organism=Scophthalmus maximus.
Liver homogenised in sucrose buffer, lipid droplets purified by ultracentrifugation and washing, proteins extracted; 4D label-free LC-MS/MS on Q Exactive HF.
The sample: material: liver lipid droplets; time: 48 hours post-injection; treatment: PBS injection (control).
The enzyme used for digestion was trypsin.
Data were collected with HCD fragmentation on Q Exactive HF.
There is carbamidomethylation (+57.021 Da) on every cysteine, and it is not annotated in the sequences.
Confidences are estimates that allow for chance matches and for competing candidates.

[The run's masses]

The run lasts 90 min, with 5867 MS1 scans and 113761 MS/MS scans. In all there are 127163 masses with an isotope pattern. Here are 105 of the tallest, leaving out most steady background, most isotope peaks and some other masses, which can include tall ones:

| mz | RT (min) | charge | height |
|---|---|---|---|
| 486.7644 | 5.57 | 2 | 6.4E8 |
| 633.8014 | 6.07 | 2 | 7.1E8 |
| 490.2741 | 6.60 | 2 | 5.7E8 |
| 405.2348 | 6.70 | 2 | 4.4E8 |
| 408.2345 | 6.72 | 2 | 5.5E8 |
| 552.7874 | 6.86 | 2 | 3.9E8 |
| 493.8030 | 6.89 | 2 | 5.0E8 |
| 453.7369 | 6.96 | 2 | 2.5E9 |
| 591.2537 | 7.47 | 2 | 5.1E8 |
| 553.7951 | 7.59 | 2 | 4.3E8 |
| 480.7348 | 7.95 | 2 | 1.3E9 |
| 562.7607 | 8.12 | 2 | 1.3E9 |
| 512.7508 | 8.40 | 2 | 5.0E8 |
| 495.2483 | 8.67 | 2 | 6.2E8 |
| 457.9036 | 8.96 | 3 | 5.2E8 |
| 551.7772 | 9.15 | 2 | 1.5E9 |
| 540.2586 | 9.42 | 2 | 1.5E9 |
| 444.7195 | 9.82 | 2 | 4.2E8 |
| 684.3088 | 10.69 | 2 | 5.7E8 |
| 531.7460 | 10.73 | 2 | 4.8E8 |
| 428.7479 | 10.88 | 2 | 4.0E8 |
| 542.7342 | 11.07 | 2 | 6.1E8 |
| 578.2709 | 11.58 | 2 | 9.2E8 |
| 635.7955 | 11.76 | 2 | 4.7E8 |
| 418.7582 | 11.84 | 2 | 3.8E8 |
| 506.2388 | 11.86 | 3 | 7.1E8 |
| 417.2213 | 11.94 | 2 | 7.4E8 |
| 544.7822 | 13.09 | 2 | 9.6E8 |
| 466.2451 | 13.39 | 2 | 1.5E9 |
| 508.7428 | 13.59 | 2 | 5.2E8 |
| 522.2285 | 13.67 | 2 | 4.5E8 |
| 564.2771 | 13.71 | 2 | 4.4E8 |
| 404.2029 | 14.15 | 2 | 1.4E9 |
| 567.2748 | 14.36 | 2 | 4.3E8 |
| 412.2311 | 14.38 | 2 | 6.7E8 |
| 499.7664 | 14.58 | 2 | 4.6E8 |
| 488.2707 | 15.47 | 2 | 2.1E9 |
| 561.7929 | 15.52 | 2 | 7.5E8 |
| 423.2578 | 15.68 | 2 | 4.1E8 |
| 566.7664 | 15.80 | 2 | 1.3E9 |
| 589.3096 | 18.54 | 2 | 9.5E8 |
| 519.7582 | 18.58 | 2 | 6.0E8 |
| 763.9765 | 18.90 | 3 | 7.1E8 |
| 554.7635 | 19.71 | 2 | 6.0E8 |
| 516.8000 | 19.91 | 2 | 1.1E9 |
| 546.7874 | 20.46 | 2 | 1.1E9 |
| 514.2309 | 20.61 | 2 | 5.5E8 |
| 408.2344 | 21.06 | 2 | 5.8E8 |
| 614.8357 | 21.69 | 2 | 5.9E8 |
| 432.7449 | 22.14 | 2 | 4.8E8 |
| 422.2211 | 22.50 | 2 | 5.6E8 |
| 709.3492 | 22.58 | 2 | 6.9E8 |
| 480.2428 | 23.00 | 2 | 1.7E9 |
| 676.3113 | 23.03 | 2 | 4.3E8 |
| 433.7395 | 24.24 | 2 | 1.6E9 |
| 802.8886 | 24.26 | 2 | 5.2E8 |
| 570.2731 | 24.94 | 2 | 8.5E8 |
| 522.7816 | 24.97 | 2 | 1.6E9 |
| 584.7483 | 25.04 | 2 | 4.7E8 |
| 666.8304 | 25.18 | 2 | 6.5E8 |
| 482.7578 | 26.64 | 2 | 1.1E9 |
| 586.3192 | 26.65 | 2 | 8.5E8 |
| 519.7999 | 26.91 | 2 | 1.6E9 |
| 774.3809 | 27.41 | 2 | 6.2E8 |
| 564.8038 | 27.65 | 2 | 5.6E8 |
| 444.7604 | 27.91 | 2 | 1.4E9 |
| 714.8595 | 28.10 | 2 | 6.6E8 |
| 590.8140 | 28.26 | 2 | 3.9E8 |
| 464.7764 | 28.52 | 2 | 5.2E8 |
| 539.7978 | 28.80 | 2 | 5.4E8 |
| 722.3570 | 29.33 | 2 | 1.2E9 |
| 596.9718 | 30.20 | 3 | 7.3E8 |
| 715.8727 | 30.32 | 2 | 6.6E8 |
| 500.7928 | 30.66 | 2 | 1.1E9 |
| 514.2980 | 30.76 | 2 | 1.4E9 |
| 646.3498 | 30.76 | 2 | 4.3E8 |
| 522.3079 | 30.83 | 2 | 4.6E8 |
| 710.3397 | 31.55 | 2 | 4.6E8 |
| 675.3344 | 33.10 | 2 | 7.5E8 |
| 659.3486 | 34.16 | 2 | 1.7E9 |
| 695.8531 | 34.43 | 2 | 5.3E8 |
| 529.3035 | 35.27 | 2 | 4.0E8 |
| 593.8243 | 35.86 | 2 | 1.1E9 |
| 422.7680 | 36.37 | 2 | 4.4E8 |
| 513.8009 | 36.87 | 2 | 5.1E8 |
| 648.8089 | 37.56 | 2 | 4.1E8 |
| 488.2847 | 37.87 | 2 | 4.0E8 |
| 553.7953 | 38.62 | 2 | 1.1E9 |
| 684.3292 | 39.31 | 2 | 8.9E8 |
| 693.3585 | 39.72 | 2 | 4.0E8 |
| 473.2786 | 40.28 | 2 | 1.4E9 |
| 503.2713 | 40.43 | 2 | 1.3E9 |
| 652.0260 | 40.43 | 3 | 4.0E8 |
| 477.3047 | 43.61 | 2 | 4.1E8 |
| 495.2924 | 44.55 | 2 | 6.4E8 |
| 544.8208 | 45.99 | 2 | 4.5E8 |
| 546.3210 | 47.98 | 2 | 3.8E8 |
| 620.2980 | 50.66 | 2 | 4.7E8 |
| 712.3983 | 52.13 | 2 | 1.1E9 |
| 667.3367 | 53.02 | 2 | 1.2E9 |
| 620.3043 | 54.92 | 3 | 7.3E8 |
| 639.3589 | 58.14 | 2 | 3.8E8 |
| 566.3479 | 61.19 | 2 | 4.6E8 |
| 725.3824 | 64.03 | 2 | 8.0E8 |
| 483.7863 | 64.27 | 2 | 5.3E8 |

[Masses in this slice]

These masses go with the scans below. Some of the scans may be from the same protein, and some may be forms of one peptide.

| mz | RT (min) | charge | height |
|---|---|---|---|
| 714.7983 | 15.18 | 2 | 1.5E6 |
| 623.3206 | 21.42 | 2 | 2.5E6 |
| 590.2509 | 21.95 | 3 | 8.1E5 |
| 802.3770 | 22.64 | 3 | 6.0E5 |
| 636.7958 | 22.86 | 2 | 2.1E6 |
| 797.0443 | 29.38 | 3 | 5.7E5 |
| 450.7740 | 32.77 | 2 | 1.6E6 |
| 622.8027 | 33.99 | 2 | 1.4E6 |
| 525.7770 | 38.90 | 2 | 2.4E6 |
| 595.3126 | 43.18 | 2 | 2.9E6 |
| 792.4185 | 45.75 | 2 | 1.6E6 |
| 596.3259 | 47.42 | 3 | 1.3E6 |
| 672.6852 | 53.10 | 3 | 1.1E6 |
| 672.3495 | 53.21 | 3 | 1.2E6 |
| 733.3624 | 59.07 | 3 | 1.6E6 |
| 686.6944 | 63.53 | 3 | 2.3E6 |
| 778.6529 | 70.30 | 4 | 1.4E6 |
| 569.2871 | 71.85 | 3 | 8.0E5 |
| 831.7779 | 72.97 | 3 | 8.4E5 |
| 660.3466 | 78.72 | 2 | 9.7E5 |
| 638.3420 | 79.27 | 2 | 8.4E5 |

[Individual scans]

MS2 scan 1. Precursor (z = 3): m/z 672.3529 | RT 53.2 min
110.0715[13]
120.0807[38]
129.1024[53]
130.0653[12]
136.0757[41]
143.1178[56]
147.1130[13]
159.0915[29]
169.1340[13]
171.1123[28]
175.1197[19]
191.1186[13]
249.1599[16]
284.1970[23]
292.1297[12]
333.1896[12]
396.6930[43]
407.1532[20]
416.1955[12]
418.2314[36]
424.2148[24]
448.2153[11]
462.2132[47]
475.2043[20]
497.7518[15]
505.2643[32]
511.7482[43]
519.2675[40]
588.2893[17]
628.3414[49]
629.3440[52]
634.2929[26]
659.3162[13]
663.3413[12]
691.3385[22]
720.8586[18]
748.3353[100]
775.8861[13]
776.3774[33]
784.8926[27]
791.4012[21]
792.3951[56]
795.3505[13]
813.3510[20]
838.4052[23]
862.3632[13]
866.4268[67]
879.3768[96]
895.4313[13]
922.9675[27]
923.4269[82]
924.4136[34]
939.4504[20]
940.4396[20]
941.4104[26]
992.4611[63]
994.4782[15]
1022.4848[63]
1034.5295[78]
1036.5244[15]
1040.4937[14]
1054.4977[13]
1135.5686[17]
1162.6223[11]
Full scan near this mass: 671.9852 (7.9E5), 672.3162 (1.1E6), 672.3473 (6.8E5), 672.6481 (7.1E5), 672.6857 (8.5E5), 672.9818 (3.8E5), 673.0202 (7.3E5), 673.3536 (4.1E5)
Annotation: {"imm(F)": 120.0807, "y_1-H2O": 129.1024, "imm(Y)": 136.0757, "a_2": 143.1178, "y_1": 147.1130, "imm(W)": 159.0915, "b_2": 171.1123, "b_3": 284.1970, "internal YQD": 407.1532, "y_4": 418.2314, "y_5": 505.2643, "y_11++": 663.3413, "y_6": 691.3385, "y_12++": 720.8586, "y_13-H2O++": 775.8861, "y_13-NH3++": 776.3774, "y_13++": 784.8926, "y_7": 838.4052, "y_14++": 866.4268, "y_15++": 922.9675, "y_9": 1034.5295, "y_10": 1162.6223}
Peptide: GLIYQDYKPVFWSPSSK
Conf.: good
Likely interfering peptide: AHEHIFGMVLMNDWSAR [z=3] - y_1 175.1197, y_3 333.1896, b_4 475.2043, y_4 519.2675, b_5 588.2893, y_5 634.2929, y_6 748.3353, y_7 879.3768, y_8 992.4611, b_9 1022.4848, b_10 1135.5686

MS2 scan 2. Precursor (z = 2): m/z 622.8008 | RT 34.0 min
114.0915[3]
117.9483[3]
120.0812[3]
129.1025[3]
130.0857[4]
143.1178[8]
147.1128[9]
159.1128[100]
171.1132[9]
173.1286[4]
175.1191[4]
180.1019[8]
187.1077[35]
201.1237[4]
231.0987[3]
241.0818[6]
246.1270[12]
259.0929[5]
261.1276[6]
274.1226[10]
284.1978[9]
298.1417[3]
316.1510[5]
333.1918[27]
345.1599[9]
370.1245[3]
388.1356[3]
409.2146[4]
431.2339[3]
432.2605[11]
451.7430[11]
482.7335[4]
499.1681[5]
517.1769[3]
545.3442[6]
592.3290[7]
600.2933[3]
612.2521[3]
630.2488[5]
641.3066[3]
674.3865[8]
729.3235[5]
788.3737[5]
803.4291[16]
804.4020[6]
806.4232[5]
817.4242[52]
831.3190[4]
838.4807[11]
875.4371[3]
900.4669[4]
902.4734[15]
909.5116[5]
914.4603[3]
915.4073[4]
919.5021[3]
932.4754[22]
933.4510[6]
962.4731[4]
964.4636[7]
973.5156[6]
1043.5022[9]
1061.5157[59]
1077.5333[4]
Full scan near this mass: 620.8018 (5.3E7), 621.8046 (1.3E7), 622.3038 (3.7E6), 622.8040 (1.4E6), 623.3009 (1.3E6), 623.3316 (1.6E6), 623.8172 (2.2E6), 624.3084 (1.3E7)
Annotation: no assignments
Peptide: no confident match

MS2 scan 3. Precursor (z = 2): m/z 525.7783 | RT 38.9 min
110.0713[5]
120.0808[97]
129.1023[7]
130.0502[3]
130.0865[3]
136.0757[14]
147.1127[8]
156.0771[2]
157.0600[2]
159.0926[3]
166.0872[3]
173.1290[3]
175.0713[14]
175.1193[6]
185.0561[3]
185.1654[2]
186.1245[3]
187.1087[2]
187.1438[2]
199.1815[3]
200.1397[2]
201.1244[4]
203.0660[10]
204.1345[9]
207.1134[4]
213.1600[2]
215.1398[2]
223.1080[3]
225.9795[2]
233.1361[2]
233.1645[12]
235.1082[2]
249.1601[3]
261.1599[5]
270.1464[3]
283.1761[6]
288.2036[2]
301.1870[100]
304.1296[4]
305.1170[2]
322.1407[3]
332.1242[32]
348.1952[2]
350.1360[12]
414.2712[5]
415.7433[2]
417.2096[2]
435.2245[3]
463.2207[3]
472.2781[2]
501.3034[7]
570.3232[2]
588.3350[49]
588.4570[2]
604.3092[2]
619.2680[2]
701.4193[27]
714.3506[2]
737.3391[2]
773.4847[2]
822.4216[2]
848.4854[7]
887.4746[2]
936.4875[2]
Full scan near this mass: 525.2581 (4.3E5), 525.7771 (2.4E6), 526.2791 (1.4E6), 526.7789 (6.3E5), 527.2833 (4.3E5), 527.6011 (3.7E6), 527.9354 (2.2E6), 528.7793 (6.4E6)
Annotation: {"imm(F)": 120.0808, "y_1-H2O": 129.1023, "y_1-NH3": 130.0865, "y_1": 147.1127, "internal LS-CO": 173.1290, "a_2": 175.0713, "b_2-H2O": 185.0561, "y_2-H2O": 186.1245, "y_2-NH3": 187.1087, "internal LS": 201.1244, "b_2": 203.0660, "y_2": 204.1345, "internal SF-CO": 207.1134, "internal FL-CO": 233.1645, "internal SF": 235.1082, "internal FL": 261.1599, "y_3-H2O": 283.1761, "y_3": 301.1870, "a_3": 322.1407, "b_3-H2O": 332.1242, "b_3": 350.1360, "y_4": 414.2712, "y_8-H2O++": 415.7433, "a_4": 435.2245, "b_4": 463.2207, "y_5": 501.3034, "y_6-H2O": 570.3232, "y_6": 588.3350, "b_6-H2O": 619.2680, "y_7": 701.4193, "y_8": 848.4854}
Peptide: DSFLSSIPGK
Conf.: firm

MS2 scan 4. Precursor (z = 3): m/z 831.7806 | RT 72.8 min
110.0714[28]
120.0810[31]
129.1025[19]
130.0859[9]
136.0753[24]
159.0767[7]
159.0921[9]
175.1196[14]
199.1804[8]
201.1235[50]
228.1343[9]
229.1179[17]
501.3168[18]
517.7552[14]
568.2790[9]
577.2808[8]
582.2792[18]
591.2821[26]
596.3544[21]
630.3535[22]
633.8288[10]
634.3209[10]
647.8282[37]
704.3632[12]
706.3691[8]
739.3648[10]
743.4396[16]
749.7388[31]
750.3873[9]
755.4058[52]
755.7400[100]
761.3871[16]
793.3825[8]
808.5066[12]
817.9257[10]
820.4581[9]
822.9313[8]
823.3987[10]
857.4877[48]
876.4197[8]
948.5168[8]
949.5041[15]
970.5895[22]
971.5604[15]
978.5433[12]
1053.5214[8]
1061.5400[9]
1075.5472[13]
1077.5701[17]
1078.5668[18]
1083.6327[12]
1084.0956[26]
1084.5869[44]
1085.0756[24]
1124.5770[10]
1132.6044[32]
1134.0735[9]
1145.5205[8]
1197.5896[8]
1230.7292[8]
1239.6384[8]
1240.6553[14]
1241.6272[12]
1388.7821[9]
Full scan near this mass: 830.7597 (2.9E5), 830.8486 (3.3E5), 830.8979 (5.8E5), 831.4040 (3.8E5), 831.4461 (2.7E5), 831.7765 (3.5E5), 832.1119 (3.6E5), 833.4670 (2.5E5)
Annotation: {"imm(H)": 110.0714, "imm(F)": 120.0810, "y_1": 175.1196, "a_2": 201.1235, "b_2": 229.1179, "y_5": 501.3168, "y_6": 630.3535, "y_7": 743.4396, "y_21+++": 755.4058, "y_21+++ 13C": 755.7400, "y_15++": 820.4581, "y_8": 857.4877, "b_20++": 1053.5214, "y_20-NH3++": 1075.5472, "y_10": 1083.6327, "y_20++": 1084.0956, "y_21++": 1132.6044, "y_11": 1230.7292, "y_13": 1388.7821}
Peptide: DLPPDTTLNHGTFLINLEGGVIR via the M+1 peak
Conf.: firm

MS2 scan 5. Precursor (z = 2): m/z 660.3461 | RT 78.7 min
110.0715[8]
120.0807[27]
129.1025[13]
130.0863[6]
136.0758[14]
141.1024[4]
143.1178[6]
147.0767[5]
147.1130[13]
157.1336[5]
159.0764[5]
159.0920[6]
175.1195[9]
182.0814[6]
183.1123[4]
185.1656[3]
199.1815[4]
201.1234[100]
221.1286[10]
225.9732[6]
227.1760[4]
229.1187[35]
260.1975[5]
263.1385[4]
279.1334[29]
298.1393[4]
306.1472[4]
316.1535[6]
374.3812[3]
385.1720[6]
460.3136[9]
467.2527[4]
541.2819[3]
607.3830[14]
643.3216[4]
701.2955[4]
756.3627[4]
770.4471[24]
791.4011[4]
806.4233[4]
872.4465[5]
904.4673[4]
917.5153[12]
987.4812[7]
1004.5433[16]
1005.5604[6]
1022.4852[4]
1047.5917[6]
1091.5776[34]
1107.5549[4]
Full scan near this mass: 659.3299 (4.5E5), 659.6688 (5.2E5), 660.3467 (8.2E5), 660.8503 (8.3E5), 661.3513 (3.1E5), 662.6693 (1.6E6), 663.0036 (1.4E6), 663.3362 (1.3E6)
Annotation: {"imm(F)": 120.0807, "y_1-H2O": 129.1025, "y_1-NH3": 130.0863, "imm(Y)": 136.0758, "y_1": 147.1130, "internal II-CO": 199.1815, "a_2": 201.1234, "internal II": 227.1760, "b_2": 229.1187, "y_2": 260.1975, "b_3-H2O": 298.1393, "b_3": 316.1535, "b_4-H2O": 385.1720, "y_4": 460.3136, "y_5": 607.3830, "y_6": 770.4471, "y_7": 917.5153, "y_8": 1004.5433, "y_9": 1091.5776}
Peptide: DLSSFYFSIIK
Conf.: firm

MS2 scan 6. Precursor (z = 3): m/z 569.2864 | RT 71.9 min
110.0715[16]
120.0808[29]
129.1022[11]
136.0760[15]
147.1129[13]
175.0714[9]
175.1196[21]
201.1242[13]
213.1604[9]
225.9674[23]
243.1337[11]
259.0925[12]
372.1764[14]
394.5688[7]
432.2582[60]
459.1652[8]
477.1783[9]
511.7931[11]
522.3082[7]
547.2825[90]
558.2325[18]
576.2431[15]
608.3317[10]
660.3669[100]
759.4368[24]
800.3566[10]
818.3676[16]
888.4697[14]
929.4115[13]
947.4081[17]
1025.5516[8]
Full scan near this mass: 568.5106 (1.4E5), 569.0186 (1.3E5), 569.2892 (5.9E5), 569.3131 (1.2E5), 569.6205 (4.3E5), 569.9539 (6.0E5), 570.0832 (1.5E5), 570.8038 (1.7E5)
Annotation: {"y_1": 175.1196, "internal TV": 201.1242, "internal VL": 213.1604, "internal LE": 243.1337, "internal EE": 259.0925, "internal LEE": 372.1764, "y_4": 432.2582, "b_4-H2O": 459.1652, "b_4": 477.1783, "y_5": 547.2825, "b_5-H2O": 558.2325, "b_5": 576.2431, "y_6": 660.3669, "y_7": 759.4368, "b_7-H2O": 800.3566, "b_7": 818.3676, "y_8": 888.4697, "b_8-H2O": 929.4115, "b_8": 947.4081}
Peptide: SCQTVLEEVLDGVTR
Conf.: firm

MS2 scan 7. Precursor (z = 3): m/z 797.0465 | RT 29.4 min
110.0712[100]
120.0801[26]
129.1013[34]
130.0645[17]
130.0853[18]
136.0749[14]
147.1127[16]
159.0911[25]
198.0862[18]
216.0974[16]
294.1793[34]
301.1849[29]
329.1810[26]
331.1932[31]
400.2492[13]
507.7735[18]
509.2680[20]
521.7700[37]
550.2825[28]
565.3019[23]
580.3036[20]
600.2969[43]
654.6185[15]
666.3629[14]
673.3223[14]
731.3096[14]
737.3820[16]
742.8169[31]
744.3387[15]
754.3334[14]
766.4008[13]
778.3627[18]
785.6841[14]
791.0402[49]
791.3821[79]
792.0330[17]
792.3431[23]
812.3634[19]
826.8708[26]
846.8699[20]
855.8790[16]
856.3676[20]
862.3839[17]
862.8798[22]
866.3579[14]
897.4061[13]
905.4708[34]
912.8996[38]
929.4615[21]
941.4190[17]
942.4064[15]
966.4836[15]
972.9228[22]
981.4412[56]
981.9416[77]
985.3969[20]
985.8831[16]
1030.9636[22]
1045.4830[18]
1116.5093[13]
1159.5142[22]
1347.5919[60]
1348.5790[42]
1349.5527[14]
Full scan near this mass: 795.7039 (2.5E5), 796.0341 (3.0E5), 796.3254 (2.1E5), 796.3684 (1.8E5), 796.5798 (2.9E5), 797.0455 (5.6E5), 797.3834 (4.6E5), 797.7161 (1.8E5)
Annotation: {"imm(H)": 110.0712, "imm(F)": 120.0801, "y_1-H2O": 129.1013, "y_1-NH3": 130.0853, "imm(Y)": 136.0749, "y_1": 147.1127, "b_3-H2O": 198.0862, "b_3": 216.0974, "y_2": 294.1793, "a_4": 301.1849, "b_4": 329.1810, "y_6-H2O++": 331.1932, "y_4": 509.2680, "b_11++": 521.7700, "b_12++": 550.2825, "b_6": 565.3019, "y_5": 580.3036, "b_7": 666.3629, "b_14++": 673.3223, "b_8": 737.3820, "y_13++": 742.8169, "y_7": 766.4008, "p-H2O+++": 791.0402, "p-NH3+++": 791.3821, "b_16++": 812.3634, "y_15++": 826.8708, "b_17-H2O++": 846.8699, "b_17++": 855.8790, "y_16++": 862.3839, "y_16++ 13C": 862.8798, "b_10": 905.4708, "y_17++": 912.8996, "y_8": 929.4615, "y_18-NH3++": 972.9228, "y_18++": 981.4412, "y_18++ 13C": 981.9416, "y_19++": 1030.9636, "y_10": 1159.5142, "y_12": 1347.5919}
Peptide: GTGLVHTAPAHGMDDYSVASQFK
Conf.: firm

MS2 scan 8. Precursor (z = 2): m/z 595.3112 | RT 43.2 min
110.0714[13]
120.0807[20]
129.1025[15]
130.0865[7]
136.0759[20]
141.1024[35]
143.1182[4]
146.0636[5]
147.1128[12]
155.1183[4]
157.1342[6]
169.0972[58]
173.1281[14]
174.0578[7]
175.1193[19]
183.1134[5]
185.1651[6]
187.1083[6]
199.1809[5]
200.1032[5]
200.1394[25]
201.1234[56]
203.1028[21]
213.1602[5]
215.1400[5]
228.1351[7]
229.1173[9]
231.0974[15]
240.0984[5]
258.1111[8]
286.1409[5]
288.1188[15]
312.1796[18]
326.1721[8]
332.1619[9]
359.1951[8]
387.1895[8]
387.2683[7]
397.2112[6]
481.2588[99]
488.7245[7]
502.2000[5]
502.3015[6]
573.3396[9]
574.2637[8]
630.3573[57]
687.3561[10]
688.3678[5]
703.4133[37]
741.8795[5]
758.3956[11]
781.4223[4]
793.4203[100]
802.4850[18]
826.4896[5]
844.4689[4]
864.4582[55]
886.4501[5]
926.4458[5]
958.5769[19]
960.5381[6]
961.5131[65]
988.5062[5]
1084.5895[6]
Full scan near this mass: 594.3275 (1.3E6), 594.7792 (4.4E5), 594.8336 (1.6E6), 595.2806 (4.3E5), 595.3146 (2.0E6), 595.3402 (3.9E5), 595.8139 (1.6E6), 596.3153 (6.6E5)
Annotation: {"imm(Y)": 136.0759, "internal PA-CO": 141.1024, "internal PA": 169.0972, "y_1": 175.1193, "internal VL-CO": 185.1651, "a_2": 201.1234, "internal VL": 213.1602, "b_2": 229.1173, "internal ADV": 286.1409, "b_3": 326.1721, "internal PAY": 332.1619, "y_3": 387.2683, "b_4": 397.2112, "y_9++": 481.2588, "y_4": 502.3015, "y_5": 573.3396, "y_6": 630.3573, "y_7": 793.4203, "y_8": 864.4582, "y_9": 961.5131}
Peptide: DLPAYGADVLR
Conf.: good

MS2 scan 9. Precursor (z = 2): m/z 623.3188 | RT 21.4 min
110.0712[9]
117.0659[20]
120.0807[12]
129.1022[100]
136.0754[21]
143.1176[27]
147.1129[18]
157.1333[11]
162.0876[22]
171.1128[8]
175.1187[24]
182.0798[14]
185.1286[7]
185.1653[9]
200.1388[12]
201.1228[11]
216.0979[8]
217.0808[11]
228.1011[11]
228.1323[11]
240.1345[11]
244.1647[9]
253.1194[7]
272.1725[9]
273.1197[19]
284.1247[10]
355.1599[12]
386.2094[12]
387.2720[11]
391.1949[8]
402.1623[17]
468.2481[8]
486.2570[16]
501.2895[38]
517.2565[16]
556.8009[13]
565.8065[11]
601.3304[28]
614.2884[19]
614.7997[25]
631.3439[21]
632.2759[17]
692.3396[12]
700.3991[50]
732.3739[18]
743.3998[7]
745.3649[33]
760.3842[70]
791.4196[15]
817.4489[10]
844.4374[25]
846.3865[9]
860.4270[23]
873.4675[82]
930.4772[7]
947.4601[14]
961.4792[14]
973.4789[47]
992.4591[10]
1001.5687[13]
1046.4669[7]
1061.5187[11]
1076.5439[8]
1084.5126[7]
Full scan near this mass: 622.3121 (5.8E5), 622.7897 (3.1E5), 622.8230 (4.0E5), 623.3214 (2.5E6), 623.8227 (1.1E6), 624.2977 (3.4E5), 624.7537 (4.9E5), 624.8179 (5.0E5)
Annotation: {"a_2": 157.1333, "y_1": 175.1187, "b_2": 185.1286, "b_4": 386.2094, "y_3": 391.1949, "y_5": 601.3304, "p-NH3++": 614.7997, "y_6": 732.3739, "y_7": 860.4270, "y_8": 947.4601, "y_9": 1061.5187}
Peptide: ALNSQMPLESR
Conf.: good

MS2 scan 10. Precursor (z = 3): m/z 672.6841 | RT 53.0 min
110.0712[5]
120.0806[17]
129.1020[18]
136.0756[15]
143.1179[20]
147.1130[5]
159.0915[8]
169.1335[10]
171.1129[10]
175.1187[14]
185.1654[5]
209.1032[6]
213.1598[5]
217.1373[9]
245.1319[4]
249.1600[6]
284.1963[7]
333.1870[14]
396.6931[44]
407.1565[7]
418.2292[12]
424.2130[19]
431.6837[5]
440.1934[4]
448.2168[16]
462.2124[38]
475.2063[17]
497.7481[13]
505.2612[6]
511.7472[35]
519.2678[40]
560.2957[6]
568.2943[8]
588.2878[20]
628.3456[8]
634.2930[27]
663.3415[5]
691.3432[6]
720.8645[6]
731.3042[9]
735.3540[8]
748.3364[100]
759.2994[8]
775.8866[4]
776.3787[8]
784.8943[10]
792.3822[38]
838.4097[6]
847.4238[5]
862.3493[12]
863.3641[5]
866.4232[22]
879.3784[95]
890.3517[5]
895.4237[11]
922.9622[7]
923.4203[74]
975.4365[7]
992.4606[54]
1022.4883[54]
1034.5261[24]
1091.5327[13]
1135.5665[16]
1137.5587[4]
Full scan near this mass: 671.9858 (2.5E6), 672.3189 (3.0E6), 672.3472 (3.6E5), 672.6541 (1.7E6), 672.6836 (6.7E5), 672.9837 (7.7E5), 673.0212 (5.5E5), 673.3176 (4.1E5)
Annotation: {"imm(F)": 120.0806, "y_1-H2O": 129.1020, "imm(Y)": 136.0756, "a_2": 143.1179, "y_1": 147.1130, "imm(W)": 159.0915, "b_2": 171.1129, "b_3": 284.1963, "y_4": 418.2292, "y_5": 505.2612, "y_11++": 663.3415, "y_6": 691.3432, "y_12++": 720.8645, "y_13-H2O++": 775.8866, "y_13-NH3++": 776.3787, "y_13++": 784.8943, "y_7": 838.4097, "y_14++": 866.4232, "y_15++": 922.9622, "y_9": 1034.5261}
Peptide: GLIYQDYKPVFWSPSSK via the M+1 peak
Conf.: firm

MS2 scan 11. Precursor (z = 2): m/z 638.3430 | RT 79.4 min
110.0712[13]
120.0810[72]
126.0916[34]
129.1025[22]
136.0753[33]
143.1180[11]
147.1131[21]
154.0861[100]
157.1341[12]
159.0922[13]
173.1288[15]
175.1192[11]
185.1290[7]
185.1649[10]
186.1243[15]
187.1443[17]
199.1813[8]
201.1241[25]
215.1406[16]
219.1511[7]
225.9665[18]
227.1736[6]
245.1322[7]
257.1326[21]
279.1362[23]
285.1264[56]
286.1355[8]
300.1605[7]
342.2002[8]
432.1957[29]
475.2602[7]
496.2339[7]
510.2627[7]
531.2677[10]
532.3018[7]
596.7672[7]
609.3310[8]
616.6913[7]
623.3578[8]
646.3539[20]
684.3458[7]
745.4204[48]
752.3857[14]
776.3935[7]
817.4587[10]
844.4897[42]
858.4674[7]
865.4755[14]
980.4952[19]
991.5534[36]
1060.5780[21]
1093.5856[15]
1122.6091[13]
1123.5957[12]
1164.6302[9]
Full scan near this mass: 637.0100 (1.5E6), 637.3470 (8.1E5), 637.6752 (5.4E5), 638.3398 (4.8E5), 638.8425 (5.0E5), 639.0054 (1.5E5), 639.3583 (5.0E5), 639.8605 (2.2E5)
Annotation: {"a_2": 173.1288, "y_1": 175.1192, "b_2": 201.1241, "b_4": 432.1957, "b_5": 531.2677, "y_7": 745.4204, "y_8": 844.4897}
Peptide: LSACVSPSLSVR
Conf.: tentative

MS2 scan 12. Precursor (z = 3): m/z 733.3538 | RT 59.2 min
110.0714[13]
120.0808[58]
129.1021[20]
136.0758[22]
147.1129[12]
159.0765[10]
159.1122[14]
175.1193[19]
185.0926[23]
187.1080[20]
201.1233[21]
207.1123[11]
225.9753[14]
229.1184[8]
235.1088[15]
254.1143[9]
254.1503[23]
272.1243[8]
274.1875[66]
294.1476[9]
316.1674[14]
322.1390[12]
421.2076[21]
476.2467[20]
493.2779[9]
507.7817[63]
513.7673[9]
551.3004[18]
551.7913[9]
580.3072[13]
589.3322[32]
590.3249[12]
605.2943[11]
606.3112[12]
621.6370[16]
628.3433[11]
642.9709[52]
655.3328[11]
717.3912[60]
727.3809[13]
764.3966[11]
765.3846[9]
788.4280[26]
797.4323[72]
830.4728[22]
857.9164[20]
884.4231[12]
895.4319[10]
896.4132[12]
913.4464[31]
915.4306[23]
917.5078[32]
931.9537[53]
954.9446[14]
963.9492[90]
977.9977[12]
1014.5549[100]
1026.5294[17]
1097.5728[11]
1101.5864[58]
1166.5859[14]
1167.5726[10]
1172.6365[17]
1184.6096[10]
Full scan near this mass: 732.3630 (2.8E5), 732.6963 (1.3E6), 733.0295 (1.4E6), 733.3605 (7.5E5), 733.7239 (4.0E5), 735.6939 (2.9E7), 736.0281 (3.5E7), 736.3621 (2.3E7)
Annotation: no assignments
Peptide: unknown

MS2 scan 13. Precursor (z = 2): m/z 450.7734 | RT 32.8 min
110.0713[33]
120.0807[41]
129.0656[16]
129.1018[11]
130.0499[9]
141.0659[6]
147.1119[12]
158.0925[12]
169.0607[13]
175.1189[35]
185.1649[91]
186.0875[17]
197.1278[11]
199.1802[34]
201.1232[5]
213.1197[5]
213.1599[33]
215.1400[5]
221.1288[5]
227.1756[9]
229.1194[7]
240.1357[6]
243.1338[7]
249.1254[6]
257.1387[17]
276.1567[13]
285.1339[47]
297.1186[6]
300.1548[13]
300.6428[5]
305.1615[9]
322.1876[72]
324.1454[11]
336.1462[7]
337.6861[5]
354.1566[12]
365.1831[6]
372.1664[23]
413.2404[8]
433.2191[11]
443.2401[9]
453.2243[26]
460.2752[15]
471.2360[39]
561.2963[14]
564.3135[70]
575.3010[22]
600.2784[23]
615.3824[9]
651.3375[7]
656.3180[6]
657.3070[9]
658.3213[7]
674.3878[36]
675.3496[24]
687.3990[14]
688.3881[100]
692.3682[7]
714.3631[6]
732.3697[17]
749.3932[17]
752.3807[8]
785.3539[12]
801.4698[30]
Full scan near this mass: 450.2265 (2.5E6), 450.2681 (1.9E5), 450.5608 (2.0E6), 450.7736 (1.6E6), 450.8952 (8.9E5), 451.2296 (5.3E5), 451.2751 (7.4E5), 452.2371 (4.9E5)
Annotation: {"y_1-H2O": 129.1018, "y_1": 147.1119, "a_2": 185.1649, "b_2": 213.1599, "y_2": 276.1567, "internal LDA": 300.1548, "internal LLDA": 413.2404, "y_4": 460.2752, "y_5": 575.3010, "y_6": 688.3881, "y_7": 801.4698}
Peptide: VLLDAIEK
Conf.: firm
Likely interfering peptide: HFSVEGQLEFR [z=3] - y_1 175.1189, b_2 285.1339, y_2 322.1876, b_3 372.1664, b_4 471.2360, y_4 564.3135, b_5 600.2784, y_5 692.3682, y_6 749.3932, b_7 785.3539

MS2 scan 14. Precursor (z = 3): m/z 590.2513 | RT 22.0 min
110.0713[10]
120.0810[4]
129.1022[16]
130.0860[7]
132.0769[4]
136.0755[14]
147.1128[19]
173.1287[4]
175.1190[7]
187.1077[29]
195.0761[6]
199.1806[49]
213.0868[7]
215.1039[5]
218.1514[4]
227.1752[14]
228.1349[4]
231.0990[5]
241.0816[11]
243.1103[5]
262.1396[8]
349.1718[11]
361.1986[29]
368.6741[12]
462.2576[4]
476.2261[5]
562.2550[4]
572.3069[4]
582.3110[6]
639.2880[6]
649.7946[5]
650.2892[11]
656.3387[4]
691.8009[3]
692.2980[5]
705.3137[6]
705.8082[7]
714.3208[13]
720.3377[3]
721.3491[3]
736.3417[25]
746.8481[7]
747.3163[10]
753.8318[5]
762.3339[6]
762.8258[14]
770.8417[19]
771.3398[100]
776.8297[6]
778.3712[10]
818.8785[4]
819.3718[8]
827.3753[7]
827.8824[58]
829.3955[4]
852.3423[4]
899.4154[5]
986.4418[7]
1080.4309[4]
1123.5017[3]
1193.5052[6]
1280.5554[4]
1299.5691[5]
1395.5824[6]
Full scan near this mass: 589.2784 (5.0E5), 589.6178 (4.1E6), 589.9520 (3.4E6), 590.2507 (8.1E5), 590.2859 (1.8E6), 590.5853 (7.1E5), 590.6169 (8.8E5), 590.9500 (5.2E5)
Annotation: {"imm(H)": 110.0713, "imm(Y)": 136.0755, "y_1": 175.1190, "a_2": 231.0990, "b_2-H2O": 241.0816, "y_2": 361.1986, "y_5++": 368.6741, "y_3": 476.2261, "y_8++": 562.2550, "y_4": 639.2880, "y_10++": 691.8009, "y_10++ 13C": 692.2980, "y_5": 736.3417, "y_11-NH3++": 747.3163, "y_7": 986.4418, "y_8": 1123.5017}
Peptide: EEQCVHSYPYDWR
Conf.: firm

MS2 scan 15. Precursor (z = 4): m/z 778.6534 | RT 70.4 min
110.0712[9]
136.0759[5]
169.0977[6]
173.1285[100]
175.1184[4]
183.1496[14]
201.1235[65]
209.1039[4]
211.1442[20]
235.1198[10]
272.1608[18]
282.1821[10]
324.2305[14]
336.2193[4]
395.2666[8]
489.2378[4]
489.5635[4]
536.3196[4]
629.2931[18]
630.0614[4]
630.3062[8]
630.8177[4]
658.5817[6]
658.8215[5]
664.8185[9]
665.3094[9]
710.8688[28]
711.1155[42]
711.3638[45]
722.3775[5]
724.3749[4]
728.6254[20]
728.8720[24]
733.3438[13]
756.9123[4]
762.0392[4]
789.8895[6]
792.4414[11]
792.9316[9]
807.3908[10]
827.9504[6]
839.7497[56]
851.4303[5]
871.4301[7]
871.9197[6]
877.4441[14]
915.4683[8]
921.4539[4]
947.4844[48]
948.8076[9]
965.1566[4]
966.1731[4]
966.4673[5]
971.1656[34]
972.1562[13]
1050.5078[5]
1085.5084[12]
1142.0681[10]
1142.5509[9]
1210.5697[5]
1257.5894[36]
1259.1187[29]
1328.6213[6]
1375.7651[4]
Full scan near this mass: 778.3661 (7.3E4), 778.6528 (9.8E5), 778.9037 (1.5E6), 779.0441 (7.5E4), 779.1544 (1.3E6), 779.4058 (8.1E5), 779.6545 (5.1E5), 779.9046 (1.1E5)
Annotation: {"imm(H)": 110.0712, "imm(Y)": 136.0759, "internal AP": 169.0977, "a_2": 173.1285, "y_1": 175.1184, "internal PI-CO": 183.1496, "b_2": 201.1235, "internal HA": 209.1039, "internal PI": 211.1442, "internal PH": 235.1198, "b_3": 272.1608, "internal IAP": 282.1821, "internal PIL": 324.2305, "internal IAPI": 395.2666, "y_13+++": 489.2378, "y_4": 536.3196, "y_11++": 629.2931, "y_12++": 664.8185, "y_25++++": 710.8688, "y_25++++ 13C": 711.1155, "y_25++++ 13C2": 711.3638, "y_6": 722.3775, "y_26++++": 728.6254, "y_26++++ 13C": 728.8720, "y_13++": 733.3438, "y_14++": 789.8895, "y_21+++": 807.3908, "y_22+++": 839.7497, "y_7": 851.4303, "y_15++": 871.4301, "y_23+++": 877.4441, "y_25+++": 947.4844, "y_8": 966.4673, "y_26+++": 971.1656, "y_19++": 1085.5084, "y_20++": 1142.0681, "y_21++": 1210.5697, "y_11": 1257.5894, "y_22++": 1259.1187, "y_12": 1328.6213}
Peptide: SIAPILPHLAEEVYLHAPGHDEGETLFR
Conf.: firm

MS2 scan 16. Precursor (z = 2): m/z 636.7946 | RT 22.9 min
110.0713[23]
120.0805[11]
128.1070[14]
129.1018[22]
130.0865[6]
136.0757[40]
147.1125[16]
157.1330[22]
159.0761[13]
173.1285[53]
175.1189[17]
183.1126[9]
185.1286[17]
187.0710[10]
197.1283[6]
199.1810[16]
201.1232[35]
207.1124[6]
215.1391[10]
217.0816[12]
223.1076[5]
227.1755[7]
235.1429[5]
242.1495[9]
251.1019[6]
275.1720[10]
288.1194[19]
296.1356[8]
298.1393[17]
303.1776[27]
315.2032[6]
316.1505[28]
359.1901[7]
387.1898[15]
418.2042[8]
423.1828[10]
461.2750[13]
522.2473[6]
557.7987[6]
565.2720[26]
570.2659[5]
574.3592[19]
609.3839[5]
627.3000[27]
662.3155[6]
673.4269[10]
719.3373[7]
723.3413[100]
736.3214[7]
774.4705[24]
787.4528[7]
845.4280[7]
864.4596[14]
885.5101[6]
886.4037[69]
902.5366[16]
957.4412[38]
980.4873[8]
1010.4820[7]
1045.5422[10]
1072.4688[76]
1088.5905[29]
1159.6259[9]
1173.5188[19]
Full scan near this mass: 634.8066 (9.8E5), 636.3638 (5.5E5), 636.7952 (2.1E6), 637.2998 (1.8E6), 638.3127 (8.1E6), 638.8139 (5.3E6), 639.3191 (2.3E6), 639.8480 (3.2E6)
Annotation: {"imm(F)": 120.0805, "imm(Y)": 136.0757, "internal SA": 159.0761, "a_2": 173.1285, "y_1": 175.1189, "b_2-H2O": 183.1126, "internal DA": 187.0710, "b_2": 201.1232, "internal TD": 217.0816, "internal YS-CO": 223.1076, "internal YS": 251.1019, "internal TDA": 288.1194, "b_3-H2O": 298.1393, "y_3": 303.1776, "b_3": 316.1505, "a_4": 359.1901, "b_4": 387.1898, "y_4": 418.2042, "y_5": 565.2720, "y_7": 723.3413, "y_8": 886.4037, "y_9": 957.4412, "y_10": 1072.4688, "y_11": 1173.5188}
Peptide: VTDAYSAFDAGR
Conf.: firm
Likely interfering peptide: LAGEQTVLSVQK [z=2] - y_1 147.1125, b_2 185.1286, b_3 242.1495, y_2 275.1720, y_4 461.2750, y_5 574.3592, y_6 673.4269, y_7 774.4705, y_10 1088.5905, y_11 1159.6259

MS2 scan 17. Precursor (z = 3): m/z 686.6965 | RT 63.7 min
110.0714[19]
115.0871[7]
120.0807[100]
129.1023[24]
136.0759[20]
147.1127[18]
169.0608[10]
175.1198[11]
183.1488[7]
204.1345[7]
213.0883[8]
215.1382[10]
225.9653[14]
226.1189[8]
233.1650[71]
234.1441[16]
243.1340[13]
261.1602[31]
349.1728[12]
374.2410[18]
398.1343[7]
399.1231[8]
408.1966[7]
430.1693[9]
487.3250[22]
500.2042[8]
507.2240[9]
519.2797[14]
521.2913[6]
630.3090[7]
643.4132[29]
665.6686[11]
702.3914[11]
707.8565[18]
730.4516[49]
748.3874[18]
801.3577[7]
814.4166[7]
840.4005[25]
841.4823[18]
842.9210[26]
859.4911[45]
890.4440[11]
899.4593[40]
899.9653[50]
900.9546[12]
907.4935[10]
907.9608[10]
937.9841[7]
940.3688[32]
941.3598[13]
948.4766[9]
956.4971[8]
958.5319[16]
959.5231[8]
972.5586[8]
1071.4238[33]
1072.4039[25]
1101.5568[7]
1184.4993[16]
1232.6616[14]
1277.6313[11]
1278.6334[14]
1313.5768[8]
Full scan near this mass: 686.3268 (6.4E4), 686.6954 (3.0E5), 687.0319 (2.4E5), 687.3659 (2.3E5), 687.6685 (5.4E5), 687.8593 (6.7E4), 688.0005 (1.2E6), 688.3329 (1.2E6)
Annotation: {"imm(H)": 110.0714, "imm(F)": 120.0807, "y_1-H2O": 129.1023, "y_1": 147.1127, "internal DP": 213.0883, "internal LT": 215.1382, "a_2": 233.1650, "y_2": 234.1441, "b_2": 261.1602, "y_3": 349.1728, "b_3": 374.2410, "y_5": 519.2797, "y_6-NH3": 630.3090, "y_13++": 707.8565, "y_7": 748.3874, "y_15++": 814.4166, "y_16++": 842.9210, "y_17-H2O++": 890.4440, "y_17++": 899.4593, "y_17++ 13C": 899.9653, "b_18++": 956.4971, "y_9": 958.5319, "y_12": 1277.6313, "y_12 13C": 1278.6334}
Peptide: FLLGNVHGFDPLTQAVDSK
Conf.: firm

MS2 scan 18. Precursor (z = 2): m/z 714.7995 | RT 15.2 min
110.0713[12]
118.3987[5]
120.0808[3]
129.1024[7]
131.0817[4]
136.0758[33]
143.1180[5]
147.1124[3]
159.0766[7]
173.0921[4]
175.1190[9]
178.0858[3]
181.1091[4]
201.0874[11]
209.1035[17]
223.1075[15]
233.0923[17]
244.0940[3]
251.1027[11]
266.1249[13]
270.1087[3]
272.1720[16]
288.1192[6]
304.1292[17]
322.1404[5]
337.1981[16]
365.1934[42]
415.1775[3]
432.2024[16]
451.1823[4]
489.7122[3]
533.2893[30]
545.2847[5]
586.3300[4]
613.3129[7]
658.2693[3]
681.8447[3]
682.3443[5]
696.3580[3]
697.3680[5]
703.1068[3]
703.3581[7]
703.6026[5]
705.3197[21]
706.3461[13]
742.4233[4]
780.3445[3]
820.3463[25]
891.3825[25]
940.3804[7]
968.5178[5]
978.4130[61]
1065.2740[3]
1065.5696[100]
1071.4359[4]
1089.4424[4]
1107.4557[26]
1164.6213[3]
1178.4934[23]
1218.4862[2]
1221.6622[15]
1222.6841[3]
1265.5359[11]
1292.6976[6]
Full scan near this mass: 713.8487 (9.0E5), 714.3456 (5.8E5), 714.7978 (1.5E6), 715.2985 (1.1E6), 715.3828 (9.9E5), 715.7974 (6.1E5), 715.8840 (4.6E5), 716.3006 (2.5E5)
Annotation: {"internal SA-CO": 131.0817, "imm(Y)": 136.0758, "internal SA": 159.0766, "internal AE-CO": 173.0921, "y_1": 175.1190, "internal AE": 201.0874, "a_2": 223.1075, "b_2-H2O": 233.0923, "b_2": 251.1027, "internal SAE-H2O": 270.1087, "y_2": 272.1720, "internal SAE": 288.1192, "b_3-H2O": 304.1292, "b_3": 322.1404, "y_3-NH3": 415.1775, "y_3": 432.2024, "b_4": 451.1823, "y_8++": 489.7122, "y_4": 545.2847, "y_5": 705.3197, "y_6": 820.3463, "y_7": 891.3825, "y_8": 978.4130, "y_9-H2O": 1089.4424, "y_9": 1107.4557, "y_10": 1178.4934, "y_11": 1265.5359}
Peptide: YSAESADCLCPR
Conf.: firm

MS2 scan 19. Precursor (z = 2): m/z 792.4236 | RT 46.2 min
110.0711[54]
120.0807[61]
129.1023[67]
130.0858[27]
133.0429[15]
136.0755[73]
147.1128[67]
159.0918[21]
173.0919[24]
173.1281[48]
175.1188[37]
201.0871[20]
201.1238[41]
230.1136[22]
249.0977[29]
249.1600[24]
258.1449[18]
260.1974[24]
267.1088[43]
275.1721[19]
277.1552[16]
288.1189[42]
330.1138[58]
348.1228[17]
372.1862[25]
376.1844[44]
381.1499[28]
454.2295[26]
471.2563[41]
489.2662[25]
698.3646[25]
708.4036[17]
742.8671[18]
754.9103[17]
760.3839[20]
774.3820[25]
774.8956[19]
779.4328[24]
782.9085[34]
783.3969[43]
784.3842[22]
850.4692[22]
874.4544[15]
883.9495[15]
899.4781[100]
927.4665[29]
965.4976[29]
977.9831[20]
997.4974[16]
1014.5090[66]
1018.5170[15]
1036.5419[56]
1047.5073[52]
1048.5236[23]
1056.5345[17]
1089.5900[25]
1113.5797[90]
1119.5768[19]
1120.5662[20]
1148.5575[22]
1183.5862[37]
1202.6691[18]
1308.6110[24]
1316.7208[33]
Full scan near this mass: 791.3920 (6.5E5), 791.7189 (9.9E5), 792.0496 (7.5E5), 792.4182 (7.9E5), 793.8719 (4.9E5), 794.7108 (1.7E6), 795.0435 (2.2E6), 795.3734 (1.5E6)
Annotation: {"y_1-H2O": 129.1023, "y_1-NH3": 130.0858, "y_1": 147.1128, "a_2": 173.1281, "b_2": 201.1238, "b_3": 258.1449, "b_4": 372.1862, "y_4": 376.1844, "b_5-NH3": 454.2295, "b_5": 471.2563, "y_5": 489.2662, "y_9": 899.4781, "y_10": 1014.5090, "y_11": 1113.5797}
Peptide: SLGNVVDPDVVIN(+0.98)GGK
Conf.: fair

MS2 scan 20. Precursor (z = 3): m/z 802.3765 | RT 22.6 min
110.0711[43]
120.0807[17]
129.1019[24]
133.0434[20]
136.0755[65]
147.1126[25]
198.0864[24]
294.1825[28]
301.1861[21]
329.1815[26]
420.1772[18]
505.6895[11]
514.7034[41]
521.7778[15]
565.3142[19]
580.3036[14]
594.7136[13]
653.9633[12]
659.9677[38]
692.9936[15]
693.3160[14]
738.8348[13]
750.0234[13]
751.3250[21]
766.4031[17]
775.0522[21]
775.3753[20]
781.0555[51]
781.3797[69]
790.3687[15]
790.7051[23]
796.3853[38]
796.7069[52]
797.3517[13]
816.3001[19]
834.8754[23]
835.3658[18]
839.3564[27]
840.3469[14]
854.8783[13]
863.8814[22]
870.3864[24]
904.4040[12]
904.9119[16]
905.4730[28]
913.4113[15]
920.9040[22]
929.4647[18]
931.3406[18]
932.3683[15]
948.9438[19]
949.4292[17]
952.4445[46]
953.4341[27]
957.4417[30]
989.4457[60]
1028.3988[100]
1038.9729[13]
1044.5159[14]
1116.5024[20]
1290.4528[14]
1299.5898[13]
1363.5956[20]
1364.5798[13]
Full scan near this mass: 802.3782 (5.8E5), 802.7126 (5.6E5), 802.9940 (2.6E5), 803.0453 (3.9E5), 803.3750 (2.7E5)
Against scan 7, the neutral mass is about 15.99 Da heavier. Recurring here: that scan's b_6, b_10, b_11++, y_1, y_2, y_5, y_7 and y_8. Moved by the same mass, divided by the ion's charge: scan 7's b_17++ to 863.8814, y_12 to 1363.5956, y_15++ to 834.8754, y_16++ to 870.3864, y_17++ to 920.9040.
Annotation: {"imm(H)": 110.0711, "imm(F)": 120.0807, "y_1-H2O": 129.1019, "imm(Y)": 136.0755, "y_1": 147.1126, "b_3-H2O": 198.0864, "y_2": 294.1825, "a_4": 301.1861, "b_4": 329.1815, "b_11++": 521.7778, "b_6": 565.3142, "y_5": 580.3036, "b_15++": 738.8348, "y_7": 766.4031, "p-H2O+++": 796.3853, "p-NH3+++": 796.7069, "y_15++": 834.8754, "b_17-H2O++": 854.8783, "b_17++": 863.8814, "y_16++": 870.3864, "b_18-H2O++": 904.4040, "b_18-H2O++ 13C": 904.9119, "b_10": 905.4730, "b_18++": 913.4113, "y_17++": 920.9040, "y_8": 929.4647, "b_19++": 948.9438, "y_18-CH4SO++": 957.4417, "y_18++": 989.4457, "y_19++": 1038.9729, "y_9": 1044.5159, "y_12-CH4SO": 1299.5898, "y_12": 1363.5956}
Peptide: GTGLVHTAPAHGM(+15.99)DDYSVASQFK
Conf.: firm

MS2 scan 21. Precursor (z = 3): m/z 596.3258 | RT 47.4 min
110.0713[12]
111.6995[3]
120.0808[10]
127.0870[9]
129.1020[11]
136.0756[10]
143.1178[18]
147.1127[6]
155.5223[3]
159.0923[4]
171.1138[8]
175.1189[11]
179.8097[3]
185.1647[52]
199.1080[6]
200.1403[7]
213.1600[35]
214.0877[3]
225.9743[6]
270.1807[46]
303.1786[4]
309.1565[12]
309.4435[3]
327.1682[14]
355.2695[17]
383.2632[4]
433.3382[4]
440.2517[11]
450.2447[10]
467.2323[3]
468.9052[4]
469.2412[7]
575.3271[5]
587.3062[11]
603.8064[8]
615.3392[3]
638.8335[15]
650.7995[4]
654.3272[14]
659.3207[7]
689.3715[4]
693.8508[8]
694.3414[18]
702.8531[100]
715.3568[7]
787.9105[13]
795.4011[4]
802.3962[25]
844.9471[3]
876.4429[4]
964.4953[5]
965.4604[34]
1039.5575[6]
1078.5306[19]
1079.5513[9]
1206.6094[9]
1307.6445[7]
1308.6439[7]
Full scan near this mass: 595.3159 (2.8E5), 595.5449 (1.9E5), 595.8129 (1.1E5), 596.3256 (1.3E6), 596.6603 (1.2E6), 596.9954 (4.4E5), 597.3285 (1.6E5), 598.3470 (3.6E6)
Annotation: {"imm(H)": 110.0713, "imm(F)": 120.0808, "imm(Y)": 136.0756, "internal LG-CO": 143.1178, "internal LG": 171.1138, "y_1": 175.1189, "a_2": 185.1647, "internal PT": 199.1080, "b_2": 213.1600, "b_3": 270.1807, "y_2": 303.1786, "internal PTQ-H2O": 309.1565, "internal PTQ": 327.1682, "a_4": 355.2695, "b_4": 383.2632, "internal IPTQ": 440.2517, "y_3": 450.2447, "y_4": 587.3062, "y_9++": 603.8064, "y_10++": 654.3272, "y_11-H2O++": 693.8508, "y_11-NH3++": 694.3414, "y_11++": 702.8531, "y_5": 715.3568, "y_13++": 787.9105, "y_6": 802.3962, "y_7": 965.4604, "y_8": 1078.5306, "y_9": 1206.6094, "y_10": 1307.6445, "y_10 13C": 1308.6439}
Peptide: VLGIPTQLYSQHFQR
Conf.: firm

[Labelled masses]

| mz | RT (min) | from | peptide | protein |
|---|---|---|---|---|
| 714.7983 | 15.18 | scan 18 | YSAESADCLCPR | iars2 |
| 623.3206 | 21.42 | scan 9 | ALNSQMPLESR | Pre-mRNA-processing factor 39 (A0A6A4RT84) |
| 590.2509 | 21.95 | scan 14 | EEQCVHSYPYDWR | iars2 |
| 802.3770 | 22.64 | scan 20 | GTGLVHTAPAHGM(+15.99)DDYSVASQFK | iars2 |
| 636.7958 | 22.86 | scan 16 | VTDAYSAFDAGR | iars2 |
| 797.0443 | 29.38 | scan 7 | GTGLVHTAPAHGMDDYSVASQFK | iars2 |
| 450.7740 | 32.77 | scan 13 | VLLDAIEK | Pre-mRNA-processing factor 39 (A0A6A4RT84) |
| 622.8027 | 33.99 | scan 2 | not assigned | - |
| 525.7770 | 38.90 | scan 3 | DSFLSSIPGK | iars2 |
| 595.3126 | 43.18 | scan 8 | DLPAYGADVLR | iars2 |
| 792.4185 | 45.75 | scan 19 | SLGNVVDPDVVIN(+0.98)GGK (uncertain) | iars2, if the peptide is right |
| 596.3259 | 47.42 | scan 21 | VLGIPTQLYSQHFQR | Pre-mRNA-processing factor 39 (A0A6A4RT84) |
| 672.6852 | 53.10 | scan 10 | GLIYQDYKPVFWSPSSK via the M+1 peak | iars2 |
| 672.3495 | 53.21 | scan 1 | GLIYQDYKPVFWSPSSK | iars2 |
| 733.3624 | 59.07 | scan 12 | not assigned | - |
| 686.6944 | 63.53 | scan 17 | FLLGNVHGFDPLTQAVDSK | iars2 |
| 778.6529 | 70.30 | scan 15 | SIAPILPHLAEEVYLHAPGHDEGETLFR | iars2 |
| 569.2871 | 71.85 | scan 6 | SCQTVLEEVLDGVTR | iars2 |
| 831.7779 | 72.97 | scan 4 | DLPPDTTLNHGTFLINLEGGVIR via the M+1 peak | iars2 |
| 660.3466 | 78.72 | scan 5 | DLSSFYFSIIK | iars2 |
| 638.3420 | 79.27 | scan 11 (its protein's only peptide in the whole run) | LSACVSPSLSVR (only a guess) | EGF-like domain-containing protein (A0A8D3E7R3), if the peptide is right (rests on one peptide) |

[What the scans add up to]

- Scans 1, 3, 4, 5, 6, 7, 8, 10, 14, 15, 16, 17, 18 and 20: 12 peptides of Isoleucine--tRNA ligase, mitochondrial (iars2, A0A8D3EBY6). These scans cover residues 331-347, 482-504, 551-563, 806-816, 851-869, 889-900, 912-922, 937-979, 1006-1015, 1067-1089 and 1112-1123 of its 1132 residues. Scan 19 may belong here too.
- Scans 9, 13 and 21: 3 peptides of Pre-mRNA-processing factor 39 (F2P81_023888, A0A6A4RT84). These scans cover residues 357-371, 645-652 and 686-696 of its 939 residues.